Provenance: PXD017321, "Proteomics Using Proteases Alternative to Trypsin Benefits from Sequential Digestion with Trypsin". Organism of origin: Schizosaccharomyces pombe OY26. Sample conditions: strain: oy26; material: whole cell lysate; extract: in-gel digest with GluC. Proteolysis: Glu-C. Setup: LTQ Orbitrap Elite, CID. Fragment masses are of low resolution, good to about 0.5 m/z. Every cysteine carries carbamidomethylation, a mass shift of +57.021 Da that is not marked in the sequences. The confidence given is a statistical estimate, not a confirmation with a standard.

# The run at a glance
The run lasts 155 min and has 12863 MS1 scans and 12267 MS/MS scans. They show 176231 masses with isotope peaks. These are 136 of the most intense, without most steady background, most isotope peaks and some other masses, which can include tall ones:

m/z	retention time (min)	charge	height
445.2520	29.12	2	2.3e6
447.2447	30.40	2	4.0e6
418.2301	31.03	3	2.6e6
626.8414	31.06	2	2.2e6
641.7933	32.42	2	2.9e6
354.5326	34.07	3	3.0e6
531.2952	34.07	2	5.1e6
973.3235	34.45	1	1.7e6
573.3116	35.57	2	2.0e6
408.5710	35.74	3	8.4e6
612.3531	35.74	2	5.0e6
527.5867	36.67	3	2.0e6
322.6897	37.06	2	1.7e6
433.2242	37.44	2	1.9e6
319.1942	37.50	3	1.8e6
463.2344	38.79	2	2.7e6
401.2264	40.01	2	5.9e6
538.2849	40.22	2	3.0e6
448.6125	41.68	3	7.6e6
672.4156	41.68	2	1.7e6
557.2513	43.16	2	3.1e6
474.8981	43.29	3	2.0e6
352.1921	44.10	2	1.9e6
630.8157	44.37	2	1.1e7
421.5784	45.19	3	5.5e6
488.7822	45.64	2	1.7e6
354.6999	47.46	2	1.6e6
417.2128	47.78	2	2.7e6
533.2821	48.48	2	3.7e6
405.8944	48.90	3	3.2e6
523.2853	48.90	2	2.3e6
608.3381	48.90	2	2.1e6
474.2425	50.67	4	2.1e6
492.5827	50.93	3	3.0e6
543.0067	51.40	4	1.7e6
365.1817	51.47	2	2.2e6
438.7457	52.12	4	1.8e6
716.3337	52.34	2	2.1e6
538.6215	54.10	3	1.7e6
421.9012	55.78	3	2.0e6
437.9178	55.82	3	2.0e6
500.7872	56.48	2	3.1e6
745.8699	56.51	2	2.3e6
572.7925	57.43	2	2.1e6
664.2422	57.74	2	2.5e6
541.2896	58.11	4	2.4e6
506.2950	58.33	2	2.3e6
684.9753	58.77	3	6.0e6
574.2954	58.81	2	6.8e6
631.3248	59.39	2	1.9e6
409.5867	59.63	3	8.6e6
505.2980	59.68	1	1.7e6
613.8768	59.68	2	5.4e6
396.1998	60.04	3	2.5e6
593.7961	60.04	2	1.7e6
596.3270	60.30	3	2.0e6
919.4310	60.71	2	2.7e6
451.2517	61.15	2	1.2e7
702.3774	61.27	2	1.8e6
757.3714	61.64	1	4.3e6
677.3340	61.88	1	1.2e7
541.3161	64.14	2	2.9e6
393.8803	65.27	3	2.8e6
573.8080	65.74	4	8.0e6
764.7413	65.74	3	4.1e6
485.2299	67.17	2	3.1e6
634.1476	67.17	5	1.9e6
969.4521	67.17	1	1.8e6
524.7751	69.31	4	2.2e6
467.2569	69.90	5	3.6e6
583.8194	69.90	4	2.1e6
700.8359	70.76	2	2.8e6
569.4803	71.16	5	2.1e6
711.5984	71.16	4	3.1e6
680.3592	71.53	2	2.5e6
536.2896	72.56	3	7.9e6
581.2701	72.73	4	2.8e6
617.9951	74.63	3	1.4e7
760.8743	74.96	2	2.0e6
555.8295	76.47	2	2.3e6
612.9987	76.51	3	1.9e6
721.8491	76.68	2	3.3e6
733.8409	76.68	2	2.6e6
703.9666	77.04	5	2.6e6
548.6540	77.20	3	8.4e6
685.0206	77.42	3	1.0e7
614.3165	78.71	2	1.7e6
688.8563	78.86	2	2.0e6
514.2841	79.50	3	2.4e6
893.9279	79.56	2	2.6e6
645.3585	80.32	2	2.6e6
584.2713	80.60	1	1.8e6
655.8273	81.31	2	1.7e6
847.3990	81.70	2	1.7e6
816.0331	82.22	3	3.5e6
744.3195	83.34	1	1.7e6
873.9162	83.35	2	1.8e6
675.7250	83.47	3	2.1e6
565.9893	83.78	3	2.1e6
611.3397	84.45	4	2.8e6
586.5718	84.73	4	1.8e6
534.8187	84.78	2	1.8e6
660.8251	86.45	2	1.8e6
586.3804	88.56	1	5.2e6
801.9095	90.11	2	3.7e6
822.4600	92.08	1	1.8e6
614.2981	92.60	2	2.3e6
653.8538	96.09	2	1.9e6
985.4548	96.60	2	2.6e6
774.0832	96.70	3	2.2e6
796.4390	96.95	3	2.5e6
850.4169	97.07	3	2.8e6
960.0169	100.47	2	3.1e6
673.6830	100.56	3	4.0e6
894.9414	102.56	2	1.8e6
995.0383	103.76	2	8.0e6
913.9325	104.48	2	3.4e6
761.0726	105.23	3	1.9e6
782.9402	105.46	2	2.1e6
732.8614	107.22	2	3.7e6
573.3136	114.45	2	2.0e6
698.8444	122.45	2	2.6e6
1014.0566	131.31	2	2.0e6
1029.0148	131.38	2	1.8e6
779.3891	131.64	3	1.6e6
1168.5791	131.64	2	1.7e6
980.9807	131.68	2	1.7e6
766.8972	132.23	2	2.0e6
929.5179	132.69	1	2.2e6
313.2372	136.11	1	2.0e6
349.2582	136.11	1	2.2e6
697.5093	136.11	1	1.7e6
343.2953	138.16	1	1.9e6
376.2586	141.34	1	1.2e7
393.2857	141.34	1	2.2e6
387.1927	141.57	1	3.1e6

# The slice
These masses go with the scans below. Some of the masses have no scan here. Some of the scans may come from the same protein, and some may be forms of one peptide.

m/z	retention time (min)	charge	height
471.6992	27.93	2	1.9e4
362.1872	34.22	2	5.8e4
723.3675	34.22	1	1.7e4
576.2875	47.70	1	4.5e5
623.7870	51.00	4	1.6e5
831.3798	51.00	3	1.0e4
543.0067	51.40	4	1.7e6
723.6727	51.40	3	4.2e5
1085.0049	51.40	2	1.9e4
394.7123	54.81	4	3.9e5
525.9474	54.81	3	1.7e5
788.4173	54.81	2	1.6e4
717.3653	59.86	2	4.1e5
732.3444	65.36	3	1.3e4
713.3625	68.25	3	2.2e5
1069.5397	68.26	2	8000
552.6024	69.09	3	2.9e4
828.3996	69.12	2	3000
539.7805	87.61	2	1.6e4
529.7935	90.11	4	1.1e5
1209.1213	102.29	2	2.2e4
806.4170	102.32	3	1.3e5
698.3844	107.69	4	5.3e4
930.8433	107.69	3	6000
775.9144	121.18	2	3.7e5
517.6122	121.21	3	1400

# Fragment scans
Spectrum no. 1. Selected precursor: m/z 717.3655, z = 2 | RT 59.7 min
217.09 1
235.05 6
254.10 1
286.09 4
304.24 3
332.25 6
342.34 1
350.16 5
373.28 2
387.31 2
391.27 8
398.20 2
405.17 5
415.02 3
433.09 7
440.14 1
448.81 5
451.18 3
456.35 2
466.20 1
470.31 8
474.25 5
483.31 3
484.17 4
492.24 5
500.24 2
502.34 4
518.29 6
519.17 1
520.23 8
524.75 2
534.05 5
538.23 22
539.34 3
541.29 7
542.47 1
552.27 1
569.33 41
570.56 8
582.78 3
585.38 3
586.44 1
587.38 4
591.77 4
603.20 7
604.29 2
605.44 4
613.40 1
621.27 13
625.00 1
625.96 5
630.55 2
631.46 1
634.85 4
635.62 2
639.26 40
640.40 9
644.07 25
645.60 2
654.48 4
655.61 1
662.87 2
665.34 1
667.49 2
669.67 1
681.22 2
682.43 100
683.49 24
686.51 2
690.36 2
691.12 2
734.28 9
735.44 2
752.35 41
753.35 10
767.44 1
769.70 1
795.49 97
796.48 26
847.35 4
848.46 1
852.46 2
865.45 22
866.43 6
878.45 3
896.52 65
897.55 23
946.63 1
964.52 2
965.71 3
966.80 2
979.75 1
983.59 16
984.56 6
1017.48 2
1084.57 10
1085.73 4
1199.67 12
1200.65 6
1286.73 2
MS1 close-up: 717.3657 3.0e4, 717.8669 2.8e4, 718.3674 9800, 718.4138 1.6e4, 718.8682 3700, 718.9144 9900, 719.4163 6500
Top hit: RNAQVILTSTDSE
Est. probability: 99%
Other possibilities: nothing close
Fragment ions:
* 235.05 = y2
* 350.16 = y3
* 433.09 = y4-H2O
* 451.18 = y4
* 470.31 = b4
* 520.23 = y5-H2O
* 538.23 = y5
* 539.34 = y5 iso1
* 541.29 = a5
* 569.33 = b5
* 621.27 = y6-H2O
* 639.26 = y6
* 640.40 = y6 iso1
* 644.07 = b12++
* 654.48 = a6
* 682.43 = b6
* 683.49 = b6 iso1
* 734.28 = y7-H2O
* 735.44 = y7-H2O iso1
* 752.35 = y7
* 753.35 = y7 iso1
* 795.49 = b7
* 796.48 = b7 iso1
* 847.35 = y8-H2O
* 848.46 = y8-H2O iso1
* 865.45 = y8
* 866.43 = y8 iso1
* 878.45 = b8-H2O
* 896.52 = b8
* 897.55 = b8 iso1
* 964.52 = y9
* 965.71 = b9-H2O
* 966.80 = b9-H2O iso1
* 983.59 = b9
* 984.56 = b9 iso1
* 1084.57 = b10
* 1085.73 = b10 iso1
* 1199.67 = b11
* 1200.65 = b11 iso1
* 1286.73 = b12

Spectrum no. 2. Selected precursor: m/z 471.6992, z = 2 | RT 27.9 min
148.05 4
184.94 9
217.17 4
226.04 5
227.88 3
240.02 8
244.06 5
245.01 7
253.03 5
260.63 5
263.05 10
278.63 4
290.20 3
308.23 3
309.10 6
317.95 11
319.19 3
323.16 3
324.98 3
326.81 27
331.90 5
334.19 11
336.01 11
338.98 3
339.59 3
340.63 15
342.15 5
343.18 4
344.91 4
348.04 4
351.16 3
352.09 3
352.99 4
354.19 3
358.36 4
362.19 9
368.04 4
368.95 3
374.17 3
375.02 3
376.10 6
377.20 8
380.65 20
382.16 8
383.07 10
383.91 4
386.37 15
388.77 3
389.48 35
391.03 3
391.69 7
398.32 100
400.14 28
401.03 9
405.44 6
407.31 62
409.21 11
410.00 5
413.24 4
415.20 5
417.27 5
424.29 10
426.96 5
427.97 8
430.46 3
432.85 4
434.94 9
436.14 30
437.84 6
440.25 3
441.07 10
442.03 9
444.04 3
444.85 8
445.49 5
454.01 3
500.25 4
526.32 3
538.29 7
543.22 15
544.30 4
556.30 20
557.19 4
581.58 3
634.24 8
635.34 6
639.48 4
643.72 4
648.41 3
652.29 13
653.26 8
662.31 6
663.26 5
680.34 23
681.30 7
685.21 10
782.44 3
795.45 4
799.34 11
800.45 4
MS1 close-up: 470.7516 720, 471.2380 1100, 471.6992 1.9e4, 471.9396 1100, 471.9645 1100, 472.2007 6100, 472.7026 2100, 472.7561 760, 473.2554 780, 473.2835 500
Top hit: (ac)-TNERHDE
Est. probability: 99%
Other possibilities: nothing close
Fragment ions:
* 148.05 = y1
* 240.02 = b2-H2O
* 263.05 = y2
* 340.63 = b5++
* 382.16 = y3-H2O
* 398.32 = b6++
* 400.14 = y3
* 401.03 = y3 iso1
* 543.22 = b4
* 544.30 = b4 iso1
* 556.30 = y4
* 557.19 = y4 iso1
* 652.29 = a5
* 662.31 = b5-H2O
* 680.34 = b5
* 681.30 = b5 iso1
* 685.21 = y5
* 799.34 = y6
* 800.45 = y6 iso1

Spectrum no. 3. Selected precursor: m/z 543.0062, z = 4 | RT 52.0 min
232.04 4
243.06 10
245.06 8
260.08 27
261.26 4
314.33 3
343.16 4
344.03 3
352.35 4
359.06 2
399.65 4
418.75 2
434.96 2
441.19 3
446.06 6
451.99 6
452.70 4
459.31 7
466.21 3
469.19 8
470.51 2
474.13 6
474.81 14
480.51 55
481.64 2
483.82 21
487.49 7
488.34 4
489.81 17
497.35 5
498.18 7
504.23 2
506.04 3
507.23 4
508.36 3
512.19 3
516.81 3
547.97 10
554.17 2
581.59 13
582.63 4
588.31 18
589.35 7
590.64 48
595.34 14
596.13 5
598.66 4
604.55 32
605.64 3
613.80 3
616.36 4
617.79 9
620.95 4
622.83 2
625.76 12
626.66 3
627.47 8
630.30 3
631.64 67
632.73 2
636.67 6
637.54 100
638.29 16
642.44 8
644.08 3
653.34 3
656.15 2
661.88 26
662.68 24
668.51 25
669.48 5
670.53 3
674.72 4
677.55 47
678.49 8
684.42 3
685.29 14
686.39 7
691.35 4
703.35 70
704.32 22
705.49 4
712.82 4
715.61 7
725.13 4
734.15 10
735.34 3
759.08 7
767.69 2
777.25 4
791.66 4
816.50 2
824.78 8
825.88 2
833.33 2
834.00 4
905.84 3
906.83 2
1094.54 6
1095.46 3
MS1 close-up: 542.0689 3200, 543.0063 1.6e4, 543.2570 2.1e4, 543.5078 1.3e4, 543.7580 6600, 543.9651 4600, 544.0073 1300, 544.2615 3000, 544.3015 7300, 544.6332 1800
Top hit: VCPANWHKGSDTIDTKNPE
Est. probability: 99%
Other possibilities: nothing close
Fragment ions:
* 245.06 = y2
* 260.08 = b2
* 469.19 = y4-H2O
* 489.81 = b13+++
* 581.59 = y15+++
* 588.31 = y5
* 589.35 = y5 iso1
* 604.55 = b16+++
* 617.79 = b11-H2O++
* 637.54 = y17+++
* 668.51 = b12-H2O++
* 677.55 = b12++
* 685.29 = y6-H2O
* 703.35 = y6
* 704.32 = y6 iso1
* 734.15 = b13++
* 816.50 = y7

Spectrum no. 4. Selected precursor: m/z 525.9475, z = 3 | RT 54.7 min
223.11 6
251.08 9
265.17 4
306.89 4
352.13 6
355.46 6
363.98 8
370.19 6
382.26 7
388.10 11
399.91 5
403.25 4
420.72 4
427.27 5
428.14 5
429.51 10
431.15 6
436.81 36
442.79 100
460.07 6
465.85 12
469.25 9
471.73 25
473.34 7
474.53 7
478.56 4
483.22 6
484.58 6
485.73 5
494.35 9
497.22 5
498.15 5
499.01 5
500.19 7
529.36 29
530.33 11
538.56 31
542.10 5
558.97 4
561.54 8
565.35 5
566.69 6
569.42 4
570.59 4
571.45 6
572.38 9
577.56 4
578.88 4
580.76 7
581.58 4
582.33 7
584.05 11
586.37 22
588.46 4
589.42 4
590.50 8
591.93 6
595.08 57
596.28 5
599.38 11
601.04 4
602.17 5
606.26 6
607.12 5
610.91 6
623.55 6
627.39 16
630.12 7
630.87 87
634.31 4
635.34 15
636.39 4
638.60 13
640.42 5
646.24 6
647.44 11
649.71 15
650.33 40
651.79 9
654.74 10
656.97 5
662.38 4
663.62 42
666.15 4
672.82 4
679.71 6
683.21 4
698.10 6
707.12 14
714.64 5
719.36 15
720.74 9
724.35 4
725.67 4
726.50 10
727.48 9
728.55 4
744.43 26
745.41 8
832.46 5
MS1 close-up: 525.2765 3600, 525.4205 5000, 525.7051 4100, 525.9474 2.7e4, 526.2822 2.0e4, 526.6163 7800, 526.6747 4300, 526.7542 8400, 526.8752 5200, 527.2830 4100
Top hit: YSHLAFINTPRKE
Est. probability: 99%
Other possibilities: nothing close
Fragment ions:
* 251.08 = b2
* 388.10 = b3
* 429.51 = y7++
* 442.79 = y11+++
* 529.36 = y4
* 530.33 = y4 iso1
* 538.56 = y9++
* 572.38 = b5
* 595.08 = y10++
* 663.62 = y11++
* 707.12 = y12++
* 719.36 = b6
* 744.43 = y6
* 745.41 = y6 iso1
* 832.46 = b7

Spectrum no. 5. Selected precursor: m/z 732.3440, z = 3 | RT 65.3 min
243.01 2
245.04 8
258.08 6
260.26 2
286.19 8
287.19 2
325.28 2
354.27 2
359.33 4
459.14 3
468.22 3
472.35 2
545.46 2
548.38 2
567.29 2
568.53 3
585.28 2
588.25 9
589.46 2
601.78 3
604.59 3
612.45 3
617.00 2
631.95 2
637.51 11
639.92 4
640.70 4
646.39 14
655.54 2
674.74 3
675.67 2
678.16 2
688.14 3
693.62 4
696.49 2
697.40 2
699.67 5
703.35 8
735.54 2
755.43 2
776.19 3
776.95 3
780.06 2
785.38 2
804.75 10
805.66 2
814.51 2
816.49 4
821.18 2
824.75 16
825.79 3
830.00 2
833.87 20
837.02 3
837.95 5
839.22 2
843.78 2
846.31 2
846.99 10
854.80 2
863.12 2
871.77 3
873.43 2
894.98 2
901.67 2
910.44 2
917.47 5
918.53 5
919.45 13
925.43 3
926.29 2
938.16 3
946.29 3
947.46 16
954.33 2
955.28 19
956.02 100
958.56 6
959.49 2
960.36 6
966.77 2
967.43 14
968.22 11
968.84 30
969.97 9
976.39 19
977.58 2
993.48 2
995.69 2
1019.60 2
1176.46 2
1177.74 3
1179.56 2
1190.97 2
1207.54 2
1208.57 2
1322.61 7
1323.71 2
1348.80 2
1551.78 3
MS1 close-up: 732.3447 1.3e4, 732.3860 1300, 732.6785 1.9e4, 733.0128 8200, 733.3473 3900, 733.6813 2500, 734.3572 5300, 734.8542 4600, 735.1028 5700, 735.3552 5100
Top hit: none found

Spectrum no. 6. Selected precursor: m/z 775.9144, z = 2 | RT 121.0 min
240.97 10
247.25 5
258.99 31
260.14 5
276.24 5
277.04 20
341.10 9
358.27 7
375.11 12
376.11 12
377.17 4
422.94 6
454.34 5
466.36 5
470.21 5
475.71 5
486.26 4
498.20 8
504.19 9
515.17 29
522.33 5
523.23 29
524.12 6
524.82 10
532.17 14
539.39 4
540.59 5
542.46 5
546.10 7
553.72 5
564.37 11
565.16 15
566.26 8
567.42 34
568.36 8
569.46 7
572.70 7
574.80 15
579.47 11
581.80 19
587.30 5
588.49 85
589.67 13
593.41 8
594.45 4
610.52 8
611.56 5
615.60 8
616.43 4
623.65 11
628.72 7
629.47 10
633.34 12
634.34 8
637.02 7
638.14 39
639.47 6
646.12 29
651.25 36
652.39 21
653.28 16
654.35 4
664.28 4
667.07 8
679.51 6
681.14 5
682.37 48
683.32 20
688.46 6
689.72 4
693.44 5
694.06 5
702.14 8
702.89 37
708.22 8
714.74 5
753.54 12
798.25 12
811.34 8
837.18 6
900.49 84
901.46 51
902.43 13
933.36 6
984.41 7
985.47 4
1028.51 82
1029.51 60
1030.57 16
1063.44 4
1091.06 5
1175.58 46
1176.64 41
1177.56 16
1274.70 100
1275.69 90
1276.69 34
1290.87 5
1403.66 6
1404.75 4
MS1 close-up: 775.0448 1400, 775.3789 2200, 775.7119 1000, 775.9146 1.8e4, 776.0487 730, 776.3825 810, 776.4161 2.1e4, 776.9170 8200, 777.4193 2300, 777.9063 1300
Top hit: ALRLLDAFQFVEE
Est. probability: 99%
Other possibilities: nothing close
Fragment ions:
* 277.04 = y2
* 341.10 = b3
* 376.11 = y3
* 377.17 = y3 iso1
* 454.34 = b4
* 523.23 = y4
* 524.12 = y4 iso1
* 539.39 = a5
* 567.42 = b5
* 568.36 = b5 iso1
* 588.49 = b10++
* 651.25 = y5
* 664.28 = b6-H2O
* 682.37 = b6
* 683.32 = b6 iso1
* 753.54 = b7
* 798.25 = y6
* 900.49 = b8
* 901.46 = b8 iso1
* 984.41 = y8
* 985.47 = y8 iso1
* 1028.51 = b9
* 1029.51 = b9 iso1
* 1175.58 = b10
* 1176.64 = b10 iso1
* 1274.70 = b11
* 1275.69 = b11 iso1
* 1403.66 = b12
* 1404.75 = b12 iso1

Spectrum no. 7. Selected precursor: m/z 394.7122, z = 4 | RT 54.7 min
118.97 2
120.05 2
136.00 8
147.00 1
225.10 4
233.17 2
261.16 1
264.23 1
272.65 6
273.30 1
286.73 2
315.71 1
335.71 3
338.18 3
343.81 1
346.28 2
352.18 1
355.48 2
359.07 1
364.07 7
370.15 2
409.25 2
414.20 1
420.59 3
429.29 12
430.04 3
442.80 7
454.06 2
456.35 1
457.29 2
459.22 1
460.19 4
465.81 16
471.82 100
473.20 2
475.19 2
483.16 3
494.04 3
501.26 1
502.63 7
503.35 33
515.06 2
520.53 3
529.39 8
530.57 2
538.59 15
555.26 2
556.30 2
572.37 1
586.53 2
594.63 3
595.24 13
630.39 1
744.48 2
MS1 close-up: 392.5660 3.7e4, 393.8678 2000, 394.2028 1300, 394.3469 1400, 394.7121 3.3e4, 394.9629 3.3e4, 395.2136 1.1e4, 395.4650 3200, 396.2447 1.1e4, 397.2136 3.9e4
The same neutral mass as scan 4, at another charge and at about the same time. Shared peaks include scan 4's y6, y7++, y9++ and y10++.
Top hit: YSHLAFINTPRKE
Est. probability: 99%
Other possibilities: nothing close
Fragment ions:
* 429.29 = y7++
* 471.82 = y12+++
* 483.16 = b4-H2O
* 538.59 = y9++
* 595.24 = y10++
* 744.48 = y6

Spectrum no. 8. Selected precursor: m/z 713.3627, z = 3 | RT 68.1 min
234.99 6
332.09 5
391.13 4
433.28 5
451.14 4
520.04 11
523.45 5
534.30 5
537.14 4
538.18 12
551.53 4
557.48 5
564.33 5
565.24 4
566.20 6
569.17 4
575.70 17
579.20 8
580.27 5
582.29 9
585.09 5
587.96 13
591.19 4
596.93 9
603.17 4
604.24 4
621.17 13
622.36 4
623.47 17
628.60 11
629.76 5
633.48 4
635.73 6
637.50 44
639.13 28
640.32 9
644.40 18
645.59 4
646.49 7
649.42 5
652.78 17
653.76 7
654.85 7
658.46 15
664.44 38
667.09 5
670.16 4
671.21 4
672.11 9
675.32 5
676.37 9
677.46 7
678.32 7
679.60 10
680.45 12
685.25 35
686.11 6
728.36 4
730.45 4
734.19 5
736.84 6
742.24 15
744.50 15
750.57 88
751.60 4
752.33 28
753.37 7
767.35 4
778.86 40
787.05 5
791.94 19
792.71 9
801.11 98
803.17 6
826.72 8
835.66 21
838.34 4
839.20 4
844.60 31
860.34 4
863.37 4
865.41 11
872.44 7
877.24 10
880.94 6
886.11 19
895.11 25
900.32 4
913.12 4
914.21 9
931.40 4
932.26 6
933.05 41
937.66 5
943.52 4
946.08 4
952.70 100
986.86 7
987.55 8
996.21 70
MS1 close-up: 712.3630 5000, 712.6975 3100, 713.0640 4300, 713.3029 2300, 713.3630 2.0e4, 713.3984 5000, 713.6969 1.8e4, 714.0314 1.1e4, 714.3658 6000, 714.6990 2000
Compared with scan 1, the neutral mass is about 704.35 Da heavier. Recurring here: scan 1's y4, y5, y6, y7 and y8. Shifted by that mass, divided by the ion's charge: that scan's b12++ to 996.21 (b19++ here).
Top hit: AASKFAERNAQVILTSTDSE
Est. probability: 99%
Other possibilities: nothing close
Fragment ions:
* 451.14 = y4
* 538.18 = y5
* 587.96 = b11++
* 621.17 = y6-H2O
* 622.36 = y6-H2O iso1
* 637.50 = b12++
* 639.13 = y6
* 640.32 = y6 iso1
* 664.44 = b19+++
* 750.57 = b14++
* 752.33 = y7
* 753.37 = y7 iso1
* 791.94 = b15-H2O++
* 801.11 = b15++
* 835.66 = b16-H2O++
* 844.60 = b16++
* 865.41 = y8
* 886.11 = b17-H2O++
* 895.11 = b17++
* 952.70 = b18++
* 996.21 = b19++

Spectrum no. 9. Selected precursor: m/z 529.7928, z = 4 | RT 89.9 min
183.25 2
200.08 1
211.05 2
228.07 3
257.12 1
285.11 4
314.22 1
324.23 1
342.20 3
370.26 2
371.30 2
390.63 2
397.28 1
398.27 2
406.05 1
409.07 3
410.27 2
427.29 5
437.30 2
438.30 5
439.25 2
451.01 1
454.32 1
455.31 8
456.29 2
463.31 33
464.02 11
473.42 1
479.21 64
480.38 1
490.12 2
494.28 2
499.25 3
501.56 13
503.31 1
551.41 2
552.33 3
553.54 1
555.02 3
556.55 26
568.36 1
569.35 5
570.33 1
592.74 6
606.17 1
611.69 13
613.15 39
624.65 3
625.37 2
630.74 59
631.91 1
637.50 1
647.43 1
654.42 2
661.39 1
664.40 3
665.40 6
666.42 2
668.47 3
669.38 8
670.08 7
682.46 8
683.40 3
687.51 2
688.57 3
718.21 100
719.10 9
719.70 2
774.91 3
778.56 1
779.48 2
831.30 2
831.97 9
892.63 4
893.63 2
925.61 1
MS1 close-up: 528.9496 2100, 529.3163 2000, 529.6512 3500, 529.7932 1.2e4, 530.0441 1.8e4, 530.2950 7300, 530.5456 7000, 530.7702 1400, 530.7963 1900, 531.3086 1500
Top hit: GGLGGINIPLLADPSHKVSRD
Est. probability: 99%
Other possibilities: nothing close
Fragment ions:
* 285.11 = b4
* 342.20 = b5
* 427.29 = a6
* 455.31 = b6
* 456.29 = b6 iso1
* 463.31 = y8++
* 479.21 = y13+++
* 551.41 = b7-H2O
* 552.33 = b7-NH3
* 556.55 = y10++
* 569.35 = b7
* 570.33 = b7 iso1
* 611.69 = y17+++
* 613.15 = y11++
* 630.74 = y18+++
* 664.40 = b8-H2O
* 665.40 = b8-NH3
* 666.42 = b8-NH3 iso1
* 669.38 = y12++
* 682.46 = b8
* 683.40 = b8 iso1
* 688.57 = b15++
* 718.21 = y13++
* 779.48 = b9
* 892.63 = b10
* 893.63 = b10 iso1

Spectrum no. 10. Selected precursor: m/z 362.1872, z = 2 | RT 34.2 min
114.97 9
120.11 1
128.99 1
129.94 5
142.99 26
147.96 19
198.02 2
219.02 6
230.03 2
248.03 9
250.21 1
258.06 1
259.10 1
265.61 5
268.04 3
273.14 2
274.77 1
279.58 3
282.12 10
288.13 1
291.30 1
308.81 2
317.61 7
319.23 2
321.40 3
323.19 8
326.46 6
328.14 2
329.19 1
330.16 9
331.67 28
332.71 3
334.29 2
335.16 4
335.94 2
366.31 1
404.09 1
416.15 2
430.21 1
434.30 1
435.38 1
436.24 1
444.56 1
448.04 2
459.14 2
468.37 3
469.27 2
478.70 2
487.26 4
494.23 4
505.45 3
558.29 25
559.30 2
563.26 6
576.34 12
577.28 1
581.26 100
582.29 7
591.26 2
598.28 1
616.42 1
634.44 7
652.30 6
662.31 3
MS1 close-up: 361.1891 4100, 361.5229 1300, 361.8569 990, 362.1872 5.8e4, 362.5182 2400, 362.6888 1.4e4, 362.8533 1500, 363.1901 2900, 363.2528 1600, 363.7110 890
Top hit: AASKFAE
Est. probability: 95%
Other possibilities: nothing close
Fragment ions:
* 114.97 = a2
* 129.94 = y1-H2O
* 142.99 = b2
* 147.96 = y1
* 219.02 = y2
* 248.03 = y4++
* 282.12 = y5-H2O++
* 330.16 = a4
* 487.26 = b5-H2O
* 494.23 = y4
* 558.29 = b6-H2O
* 563.26 = y5-H2O
* 576.34 = b6
* 577.28 = b6 iso1
* 581.26 = y5
* 582.29 = y5 iso1
* 652.30 = y6

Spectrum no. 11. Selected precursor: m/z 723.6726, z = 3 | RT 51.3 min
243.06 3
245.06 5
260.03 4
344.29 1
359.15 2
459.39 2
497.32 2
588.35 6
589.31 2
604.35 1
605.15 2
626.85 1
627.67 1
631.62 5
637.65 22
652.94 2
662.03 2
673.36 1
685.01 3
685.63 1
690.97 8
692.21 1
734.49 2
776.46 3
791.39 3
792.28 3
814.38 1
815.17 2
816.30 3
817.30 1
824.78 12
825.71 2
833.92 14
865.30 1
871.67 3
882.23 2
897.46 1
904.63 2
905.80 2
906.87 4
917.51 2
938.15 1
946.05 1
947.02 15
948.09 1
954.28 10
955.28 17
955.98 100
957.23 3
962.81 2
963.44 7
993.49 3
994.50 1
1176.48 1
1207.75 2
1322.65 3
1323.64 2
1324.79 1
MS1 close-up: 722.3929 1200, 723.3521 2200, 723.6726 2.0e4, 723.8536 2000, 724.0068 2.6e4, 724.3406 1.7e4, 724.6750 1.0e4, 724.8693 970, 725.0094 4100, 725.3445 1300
Same neutral mass as scan 3, at another charge. The peaks in common include scan 3's b2, y2, y5, y7 and y17+++.
Top hit: VCPANWHKGSDTIDTKNPE
Est. probability: 99%
Other possibilities: nothing close
Fragment ions:
* 245.06 = y2
* 260.03 = b2
* 359.15 = y3
* 588.35 = y5
* 589.31 = y5 iso1
* 637.65 = y17+++
* 652.94 = y12++
* 690.97 = y18+++
* 791.39 = b14++
* 816.30 = y7
* 817.30 = y7 iso1
* 871.67 = y15++
* 905.80 = b16++
* 906.87 = y16++
* 917.51 = y8
* 954.28 = b17-H2O++ or b17-NH3++
* 955.28 = y17++
* 993.49 = b8
* 994.50 = b8 iso1

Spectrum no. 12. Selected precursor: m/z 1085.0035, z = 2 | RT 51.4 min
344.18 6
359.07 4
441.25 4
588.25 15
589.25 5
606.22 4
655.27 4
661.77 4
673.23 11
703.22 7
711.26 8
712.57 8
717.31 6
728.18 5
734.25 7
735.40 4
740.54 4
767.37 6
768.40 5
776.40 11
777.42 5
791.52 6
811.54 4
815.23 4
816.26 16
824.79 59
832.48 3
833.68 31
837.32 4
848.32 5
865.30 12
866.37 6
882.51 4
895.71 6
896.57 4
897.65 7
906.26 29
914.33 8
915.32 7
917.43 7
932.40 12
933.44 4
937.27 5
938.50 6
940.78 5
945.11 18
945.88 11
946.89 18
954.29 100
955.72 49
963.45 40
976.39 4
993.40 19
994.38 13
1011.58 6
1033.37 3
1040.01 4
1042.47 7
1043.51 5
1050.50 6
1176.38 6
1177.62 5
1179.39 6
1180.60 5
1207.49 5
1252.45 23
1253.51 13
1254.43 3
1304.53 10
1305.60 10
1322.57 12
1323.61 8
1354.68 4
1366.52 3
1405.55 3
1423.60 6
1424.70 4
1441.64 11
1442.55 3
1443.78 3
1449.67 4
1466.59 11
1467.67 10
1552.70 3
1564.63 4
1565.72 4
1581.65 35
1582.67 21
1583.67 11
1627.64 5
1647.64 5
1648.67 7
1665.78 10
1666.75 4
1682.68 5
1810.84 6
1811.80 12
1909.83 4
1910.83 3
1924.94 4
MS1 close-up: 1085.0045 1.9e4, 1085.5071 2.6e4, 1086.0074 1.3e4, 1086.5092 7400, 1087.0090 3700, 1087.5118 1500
Same neutral mass as scan 3, in a different charge state. Shared peaks include that scan's y5, y6 and y7.
Top hit: VCPANWHKGSDTIDTKNPE
Est. probability: 99%
Other possibilities: nothing close
Fragment ions:
* 359.07 = y3
* 588.25 = y5
* 589.25 = y5 iso1
* 703.22 = y6
* 711.26 = b6-NH3
* 728.18 = b6
* 816.26 = y7
* 837.32 = a7
* 848.32 = b7-NH3
* 865.30 = b7
* 866.37 = b7 iso1
* 917.43 = y8
* 955.72 = y17++
* 976.39 = b8-NH3
* 993.40 = b8
* 994.38 = b8 iso1
* 1033.37 = b9-NH3
* 1050.50 = b9
* 1176.38 = y11
* 1252.45 = b11
* 1253.51 = b11 iso1
* 1304.53 = y12
* 1305.60 = y12 iso1
* 1423.60 = y13-H2O
* 1441.64 = y13
* 1442.55 = y13 iso1
* 1449.67 = b13-NH3
* 1466.59 = b13
* 1467.67 = b13 iso1
* 1564.63 = b14-NH3
* 1565.72 = b14-NH3 iso1
* 1581.65 = b14
* 1582.67 = b14 iso1
* 1627.64 = y14
* 1665.78 = b15-NH3
* 1666.75 = b15-NH3 iso1
* 1682.68 = b15
* 1810.84 = b16
* 1909.83 = y17
* 1910.83 = y17 iso1
* 1924.94 = b17

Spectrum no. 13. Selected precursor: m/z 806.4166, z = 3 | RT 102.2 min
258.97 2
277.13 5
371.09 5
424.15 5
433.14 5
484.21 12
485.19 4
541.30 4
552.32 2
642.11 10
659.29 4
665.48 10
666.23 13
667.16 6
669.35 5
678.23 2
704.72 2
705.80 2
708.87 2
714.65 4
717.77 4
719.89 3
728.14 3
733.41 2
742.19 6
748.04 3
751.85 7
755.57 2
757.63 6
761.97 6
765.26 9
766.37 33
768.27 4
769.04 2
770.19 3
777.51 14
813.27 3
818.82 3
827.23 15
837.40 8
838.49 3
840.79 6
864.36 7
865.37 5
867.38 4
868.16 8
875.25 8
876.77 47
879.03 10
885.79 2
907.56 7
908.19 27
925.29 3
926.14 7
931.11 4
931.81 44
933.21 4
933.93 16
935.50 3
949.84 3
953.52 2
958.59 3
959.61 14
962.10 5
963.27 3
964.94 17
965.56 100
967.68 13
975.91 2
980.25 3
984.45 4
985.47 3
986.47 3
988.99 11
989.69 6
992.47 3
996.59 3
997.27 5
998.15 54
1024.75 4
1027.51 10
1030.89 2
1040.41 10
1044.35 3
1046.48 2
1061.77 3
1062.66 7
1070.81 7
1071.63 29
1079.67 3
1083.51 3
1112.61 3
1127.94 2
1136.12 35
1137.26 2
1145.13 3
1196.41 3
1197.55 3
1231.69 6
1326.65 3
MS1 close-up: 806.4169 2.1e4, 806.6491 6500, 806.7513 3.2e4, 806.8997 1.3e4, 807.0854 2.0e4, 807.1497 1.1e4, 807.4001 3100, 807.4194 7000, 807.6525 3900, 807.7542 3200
Top hit: (ac)-SLQIGKPAPDFKGTAVVNGAFEE
Est. probability: 99%
Other possibilities: nothing close
Fragment ions:
* 277.13 = y2
* 371.09 = b3
* 424.15 = y3
* 484.21 = b4
* 485.19 = b4 iso1
* 541.30 = b5
* 665.48 = b20+++
* 666.23 = y6
* 667.16 = y6 iso1
* 669.35 = b6
* 765.26 = y7
* 766.37 = b7
* 777.51 = b15++
* 827.23 = b16++
* 837.40 = b8
* 838.49 = b8 iso1
* 864.36 = y8
* 876.77 = b17++
* 933.93 = b18++
* 967.68 = y19++
* 988.99 = b20-NH3++ or b20-H2O++

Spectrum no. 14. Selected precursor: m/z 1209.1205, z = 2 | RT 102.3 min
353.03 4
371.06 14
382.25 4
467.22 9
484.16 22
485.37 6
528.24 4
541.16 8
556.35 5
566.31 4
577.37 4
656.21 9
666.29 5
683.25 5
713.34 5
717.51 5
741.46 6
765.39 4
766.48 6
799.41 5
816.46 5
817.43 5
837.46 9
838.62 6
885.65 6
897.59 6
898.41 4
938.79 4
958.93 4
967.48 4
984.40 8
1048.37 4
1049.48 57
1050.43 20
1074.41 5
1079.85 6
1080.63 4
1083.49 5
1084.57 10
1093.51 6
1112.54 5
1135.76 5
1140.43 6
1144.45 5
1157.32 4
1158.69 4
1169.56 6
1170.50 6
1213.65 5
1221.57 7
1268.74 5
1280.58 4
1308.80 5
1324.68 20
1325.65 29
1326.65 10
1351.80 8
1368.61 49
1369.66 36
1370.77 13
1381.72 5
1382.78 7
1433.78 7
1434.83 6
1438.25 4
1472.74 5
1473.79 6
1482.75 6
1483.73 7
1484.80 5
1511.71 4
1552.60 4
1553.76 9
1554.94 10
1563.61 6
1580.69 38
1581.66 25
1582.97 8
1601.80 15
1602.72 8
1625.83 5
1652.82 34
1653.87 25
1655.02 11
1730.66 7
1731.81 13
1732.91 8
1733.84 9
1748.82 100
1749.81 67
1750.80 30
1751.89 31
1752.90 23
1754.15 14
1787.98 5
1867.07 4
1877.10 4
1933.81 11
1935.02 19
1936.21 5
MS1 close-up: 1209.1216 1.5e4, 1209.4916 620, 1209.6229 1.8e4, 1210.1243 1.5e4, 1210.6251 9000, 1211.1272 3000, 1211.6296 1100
Same neutral mass as scan 13, at another charge and at about the same time. Recurring here: scan 13's b3, b4, b5, b7, b8, y6, y7 and y19++.
Top hit: (ac)-SLQIGKPAPDFKGTAVVNGAFEE
Est. probability: 99%
Other possibilities: nothing close
Fragment ions:
* 353.03 = b3-H2O
* 371.06 = b3
* 467.22 = b4-NH3
* 484.16 = b4
* 541.16 = b5
* 666.29 = y6
* 765.39 = y7
* 766.48 = b7
* 837.46 = b8
* 838.62 = b8 iso1
* 967.48 = y19++
* 1049.48 = b10
* 1050.43 = b10 iso1
* 1093.51 = y11
* 1221.57 = y12
* 1324.68 = b12
* 1368.61 = y13
* 1369.66 = y13 iso1
* 1381.72 = b13
* 1482.75 = b14
* 1483.73 = y14
* 1484.80 = y14 iso1
* 1553.76 = b15
* 1554.94 = b15 iso1
* 1563.61 = y15-NH3
* 1580.69 = y15
* 1581.66 = y15 iso1
* 1652.82 = b16
* 1653.87 = b16 iso1
* 1731.81 = y17-NH3
* 1732.91 = y17-NH3 iso1
* 1748.82 = y17
* 1749.81 = y17 iso1
* 1933.81 = y19

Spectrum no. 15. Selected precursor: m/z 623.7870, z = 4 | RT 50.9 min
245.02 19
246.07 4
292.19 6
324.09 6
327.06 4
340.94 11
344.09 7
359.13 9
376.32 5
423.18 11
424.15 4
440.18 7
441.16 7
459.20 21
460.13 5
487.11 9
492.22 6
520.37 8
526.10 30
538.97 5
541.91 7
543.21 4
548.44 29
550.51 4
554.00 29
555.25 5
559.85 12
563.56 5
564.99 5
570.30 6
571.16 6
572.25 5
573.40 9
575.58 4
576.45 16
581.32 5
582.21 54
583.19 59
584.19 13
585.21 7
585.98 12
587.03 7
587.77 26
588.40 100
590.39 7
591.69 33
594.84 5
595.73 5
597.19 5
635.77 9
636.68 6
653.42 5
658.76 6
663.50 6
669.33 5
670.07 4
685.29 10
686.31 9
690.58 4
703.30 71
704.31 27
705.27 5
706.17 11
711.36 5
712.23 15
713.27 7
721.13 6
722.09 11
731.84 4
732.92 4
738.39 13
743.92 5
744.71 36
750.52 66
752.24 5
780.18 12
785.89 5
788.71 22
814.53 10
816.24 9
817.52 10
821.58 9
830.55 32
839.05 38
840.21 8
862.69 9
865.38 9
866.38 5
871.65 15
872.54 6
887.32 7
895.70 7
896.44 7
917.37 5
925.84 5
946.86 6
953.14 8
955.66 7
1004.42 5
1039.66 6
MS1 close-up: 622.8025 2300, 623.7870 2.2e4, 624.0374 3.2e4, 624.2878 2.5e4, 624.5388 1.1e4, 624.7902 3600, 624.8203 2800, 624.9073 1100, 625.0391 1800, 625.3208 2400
Relative to scan 11, this peptide measures about 323.12 Da heavier. Shared peaks include scan 11's y2, y3, y5, y7, y8 and y15++. Moved by the same mass, divided by the ion's charge: that scan's b2 to 583.19 (b5 here), y12++ to 814.53 (y14++ here).
Top hit: HGEVCPANWHKGSDTIDTKNPE
Est. probability: 99%
Other possibilities: nothing close
Fragment ions:
* 245.02 = y2
* 324.09 = b3
* 340.94 = b6++ or y3-H2O
* 359.13 = y3
* 423.18 = b4
* 424.15 = b4 iso1
* 487.11 = y4
* 526.10 = b14+++ or b9++
* 559.85 = b15+++
* 570.30 = y5-H2O
* 583.19 = b5
* 584.19 = b5 iso1
* 588.40 = y5
* 635.77 = b17+++
* 703.30 = y6
* 704.31 = y6 iso1
* 712.23 = b19+++ or y13-H2O++
* 788.71 = b14++
* 814.53 = y14++
* 816.24 = y7
* 839.05 = b15++
* 865.38 = b8
* 866.38 = b8 iso1
* 871.65 = y15++
* 917.37 = y8

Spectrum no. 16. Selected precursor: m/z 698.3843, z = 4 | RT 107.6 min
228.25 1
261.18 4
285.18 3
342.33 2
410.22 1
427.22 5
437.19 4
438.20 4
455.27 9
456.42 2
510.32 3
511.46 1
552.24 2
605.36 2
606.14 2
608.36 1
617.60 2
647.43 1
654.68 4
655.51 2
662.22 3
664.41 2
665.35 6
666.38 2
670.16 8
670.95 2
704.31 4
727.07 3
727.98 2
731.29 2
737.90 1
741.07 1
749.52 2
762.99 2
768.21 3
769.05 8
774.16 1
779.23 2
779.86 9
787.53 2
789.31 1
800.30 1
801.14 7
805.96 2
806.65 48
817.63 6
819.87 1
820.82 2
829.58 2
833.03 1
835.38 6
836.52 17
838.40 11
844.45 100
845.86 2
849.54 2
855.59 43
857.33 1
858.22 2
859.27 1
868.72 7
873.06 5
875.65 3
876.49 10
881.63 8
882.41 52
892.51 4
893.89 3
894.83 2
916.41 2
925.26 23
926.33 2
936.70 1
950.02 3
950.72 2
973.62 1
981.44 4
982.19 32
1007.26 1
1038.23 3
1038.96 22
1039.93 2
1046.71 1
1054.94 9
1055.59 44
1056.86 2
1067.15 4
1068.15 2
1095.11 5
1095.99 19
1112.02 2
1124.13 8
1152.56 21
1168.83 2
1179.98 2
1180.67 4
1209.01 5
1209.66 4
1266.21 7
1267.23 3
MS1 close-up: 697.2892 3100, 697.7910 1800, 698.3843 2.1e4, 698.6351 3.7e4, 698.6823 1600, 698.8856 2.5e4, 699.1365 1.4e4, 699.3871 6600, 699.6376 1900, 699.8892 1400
Against scan 9, this peptide measures about 674.37 Da heavier. Shared peaks include that scan's b4, b6 and b10. Shifted by that mass, divided by the ion's charge: that scan's y11++ to 950.02 (y17++ here), y13++ to 1054.94 (y19++ here), y17+++ to 836.52 (y23+++ here), y18+++ to 855.59 (y24+++ here).
Top hit: GGLGGINIPLLADPSHKVSRDYGVLIE
Est. probability: 99%
Other possibilities: nothing close
Fragment ions:
* 261.18 = y2
* 285.18 = b4
* 455.27 = b6
* 456.42 = b6 iso1
* 552.24 = b7-NH3
* 664.41 = b8-H2O
* 779.86 = y21+++
* 806.65 = b24+++
* 836.52 = y23+++
* 838.40 = b25-H2O+++
* 844.45 = b25+++
* 855.59 = y24+++
* 858.22 = y15++
* 892.51 = b10
* 950.02 = y17++
* 1054.94 = y19++
* 1168.83 = y21++

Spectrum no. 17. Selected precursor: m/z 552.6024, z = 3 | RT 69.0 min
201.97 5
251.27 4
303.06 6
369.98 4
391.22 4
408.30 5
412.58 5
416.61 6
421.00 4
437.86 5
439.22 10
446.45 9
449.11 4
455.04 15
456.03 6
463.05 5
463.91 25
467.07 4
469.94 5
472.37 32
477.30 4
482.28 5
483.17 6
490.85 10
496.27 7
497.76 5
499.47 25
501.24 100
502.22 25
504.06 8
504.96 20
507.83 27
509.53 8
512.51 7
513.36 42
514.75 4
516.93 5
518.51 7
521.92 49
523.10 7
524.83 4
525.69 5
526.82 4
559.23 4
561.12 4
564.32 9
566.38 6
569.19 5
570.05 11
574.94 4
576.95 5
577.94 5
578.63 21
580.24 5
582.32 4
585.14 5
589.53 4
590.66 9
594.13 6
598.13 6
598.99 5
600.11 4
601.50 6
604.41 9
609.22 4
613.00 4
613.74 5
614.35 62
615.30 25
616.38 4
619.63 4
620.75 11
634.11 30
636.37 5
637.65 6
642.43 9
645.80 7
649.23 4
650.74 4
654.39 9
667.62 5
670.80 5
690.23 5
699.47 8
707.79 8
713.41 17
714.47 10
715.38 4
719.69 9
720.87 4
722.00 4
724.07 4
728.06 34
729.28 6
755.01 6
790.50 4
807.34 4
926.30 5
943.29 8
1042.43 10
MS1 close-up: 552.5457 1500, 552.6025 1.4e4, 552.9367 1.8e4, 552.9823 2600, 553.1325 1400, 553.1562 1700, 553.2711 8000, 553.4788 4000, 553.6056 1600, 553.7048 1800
Top hit: SNFQHSNQVIPTHF
Est. probability: 99%
Other possibilities: nothing close
Fragment ions:
* 303.06 = y2
* 472.37 = b8++
* 477.30 = b4
* 501.24 = y4
* 502.22 = y4 iso1
* 521.92 = y9++ or b9++
* 578.63 = b10++
* 590.66 = y10++
* 614.35 = y5
* 615.30 = y5 iso1
* 654.39 = y11++
* 713.41 = y6
* 728.06 = y12++
* 1042.43 = b9

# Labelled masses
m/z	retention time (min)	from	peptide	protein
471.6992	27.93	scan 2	(ac)-TNERHDE	mug35
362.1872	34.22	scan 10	AASKFAE	tpx1
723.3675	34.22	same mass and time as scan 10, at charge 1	AASKFAE	tpx1
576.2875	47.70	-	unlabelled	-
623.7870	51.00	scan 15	HGEVCPANWHKGSDTIDTKNPE	tpx1
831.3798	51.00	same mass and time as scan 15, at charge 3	HGEVCPANWHKGSDTIDTKNPE	tpx1
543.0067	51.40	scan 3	VCPANWHKGSDTIDTKNPE	tpx1
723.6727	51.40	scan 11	VCPANWHKGSDTIDTKNPE	tpx1
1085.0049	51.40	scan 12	VCPANWHKGSDTIDTKNPE	tpx1
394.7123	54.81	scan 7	YSHLAFINTPRKE	tpx1
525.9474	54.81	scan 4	YSHLAFINTPRKE	tpx1
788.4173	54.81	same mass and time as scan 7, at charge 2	YSHLAFINTPRKE	tpx1
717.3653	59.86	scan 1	RNAQVILTSTDSE	tpx1
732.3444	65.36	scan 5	unlabelled	-
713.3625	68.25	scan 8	AASKFAERNAQVILTSTDSE	tpx1
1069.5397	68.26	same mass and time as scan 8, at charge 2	AASKFAERNAQVILTSTDSE	tpx1
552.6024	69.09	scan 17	SNFQHSNQVIPTHF	mug35
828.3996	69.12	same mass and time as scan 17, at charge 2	SNFQHSNQVIPTHF	mug35
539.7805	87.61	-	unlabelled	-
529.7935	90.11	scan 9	GGLGGINIPLLADPSHKVSRD	tpx1
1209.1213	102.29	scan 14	(ac)-SLQIGKPAPDFKGTAVVNGAFEE	tpx1
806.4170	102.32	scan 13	(ac)-SLQIGKPAPDFKGTAVVNGAFEE	tpx1
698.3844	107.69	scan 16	GGLGGINIPLLADPSHKVSRDYGVLIE	tpx1
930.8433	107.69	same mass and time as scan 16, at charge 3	GGLGGINIPLLADPSHKVSRDYGVLIE	tpx1
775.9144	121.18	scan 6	ALRLLDAFQFVEE	tpx1
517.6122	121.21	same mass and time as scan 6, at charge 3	ALRLLDAFQFVEE	tpx1

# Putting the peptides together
- Scans 1, 3, 4, 6, 7, 8, 9, 10, 11, 12, 13, 14, 15 and 16: 10 peptides of Peroxiredoxin tpx1 (tpx1, O74887). These scans cover residues 2-24, 58-117 and 152-186 of its 192 residues.
- Scans 2 and 17: 2 peptides of Meiotically up-regulated gene 35 protein (mug35, O94435). These scans cover residues 2-8 and 221-234 of its 234 residues.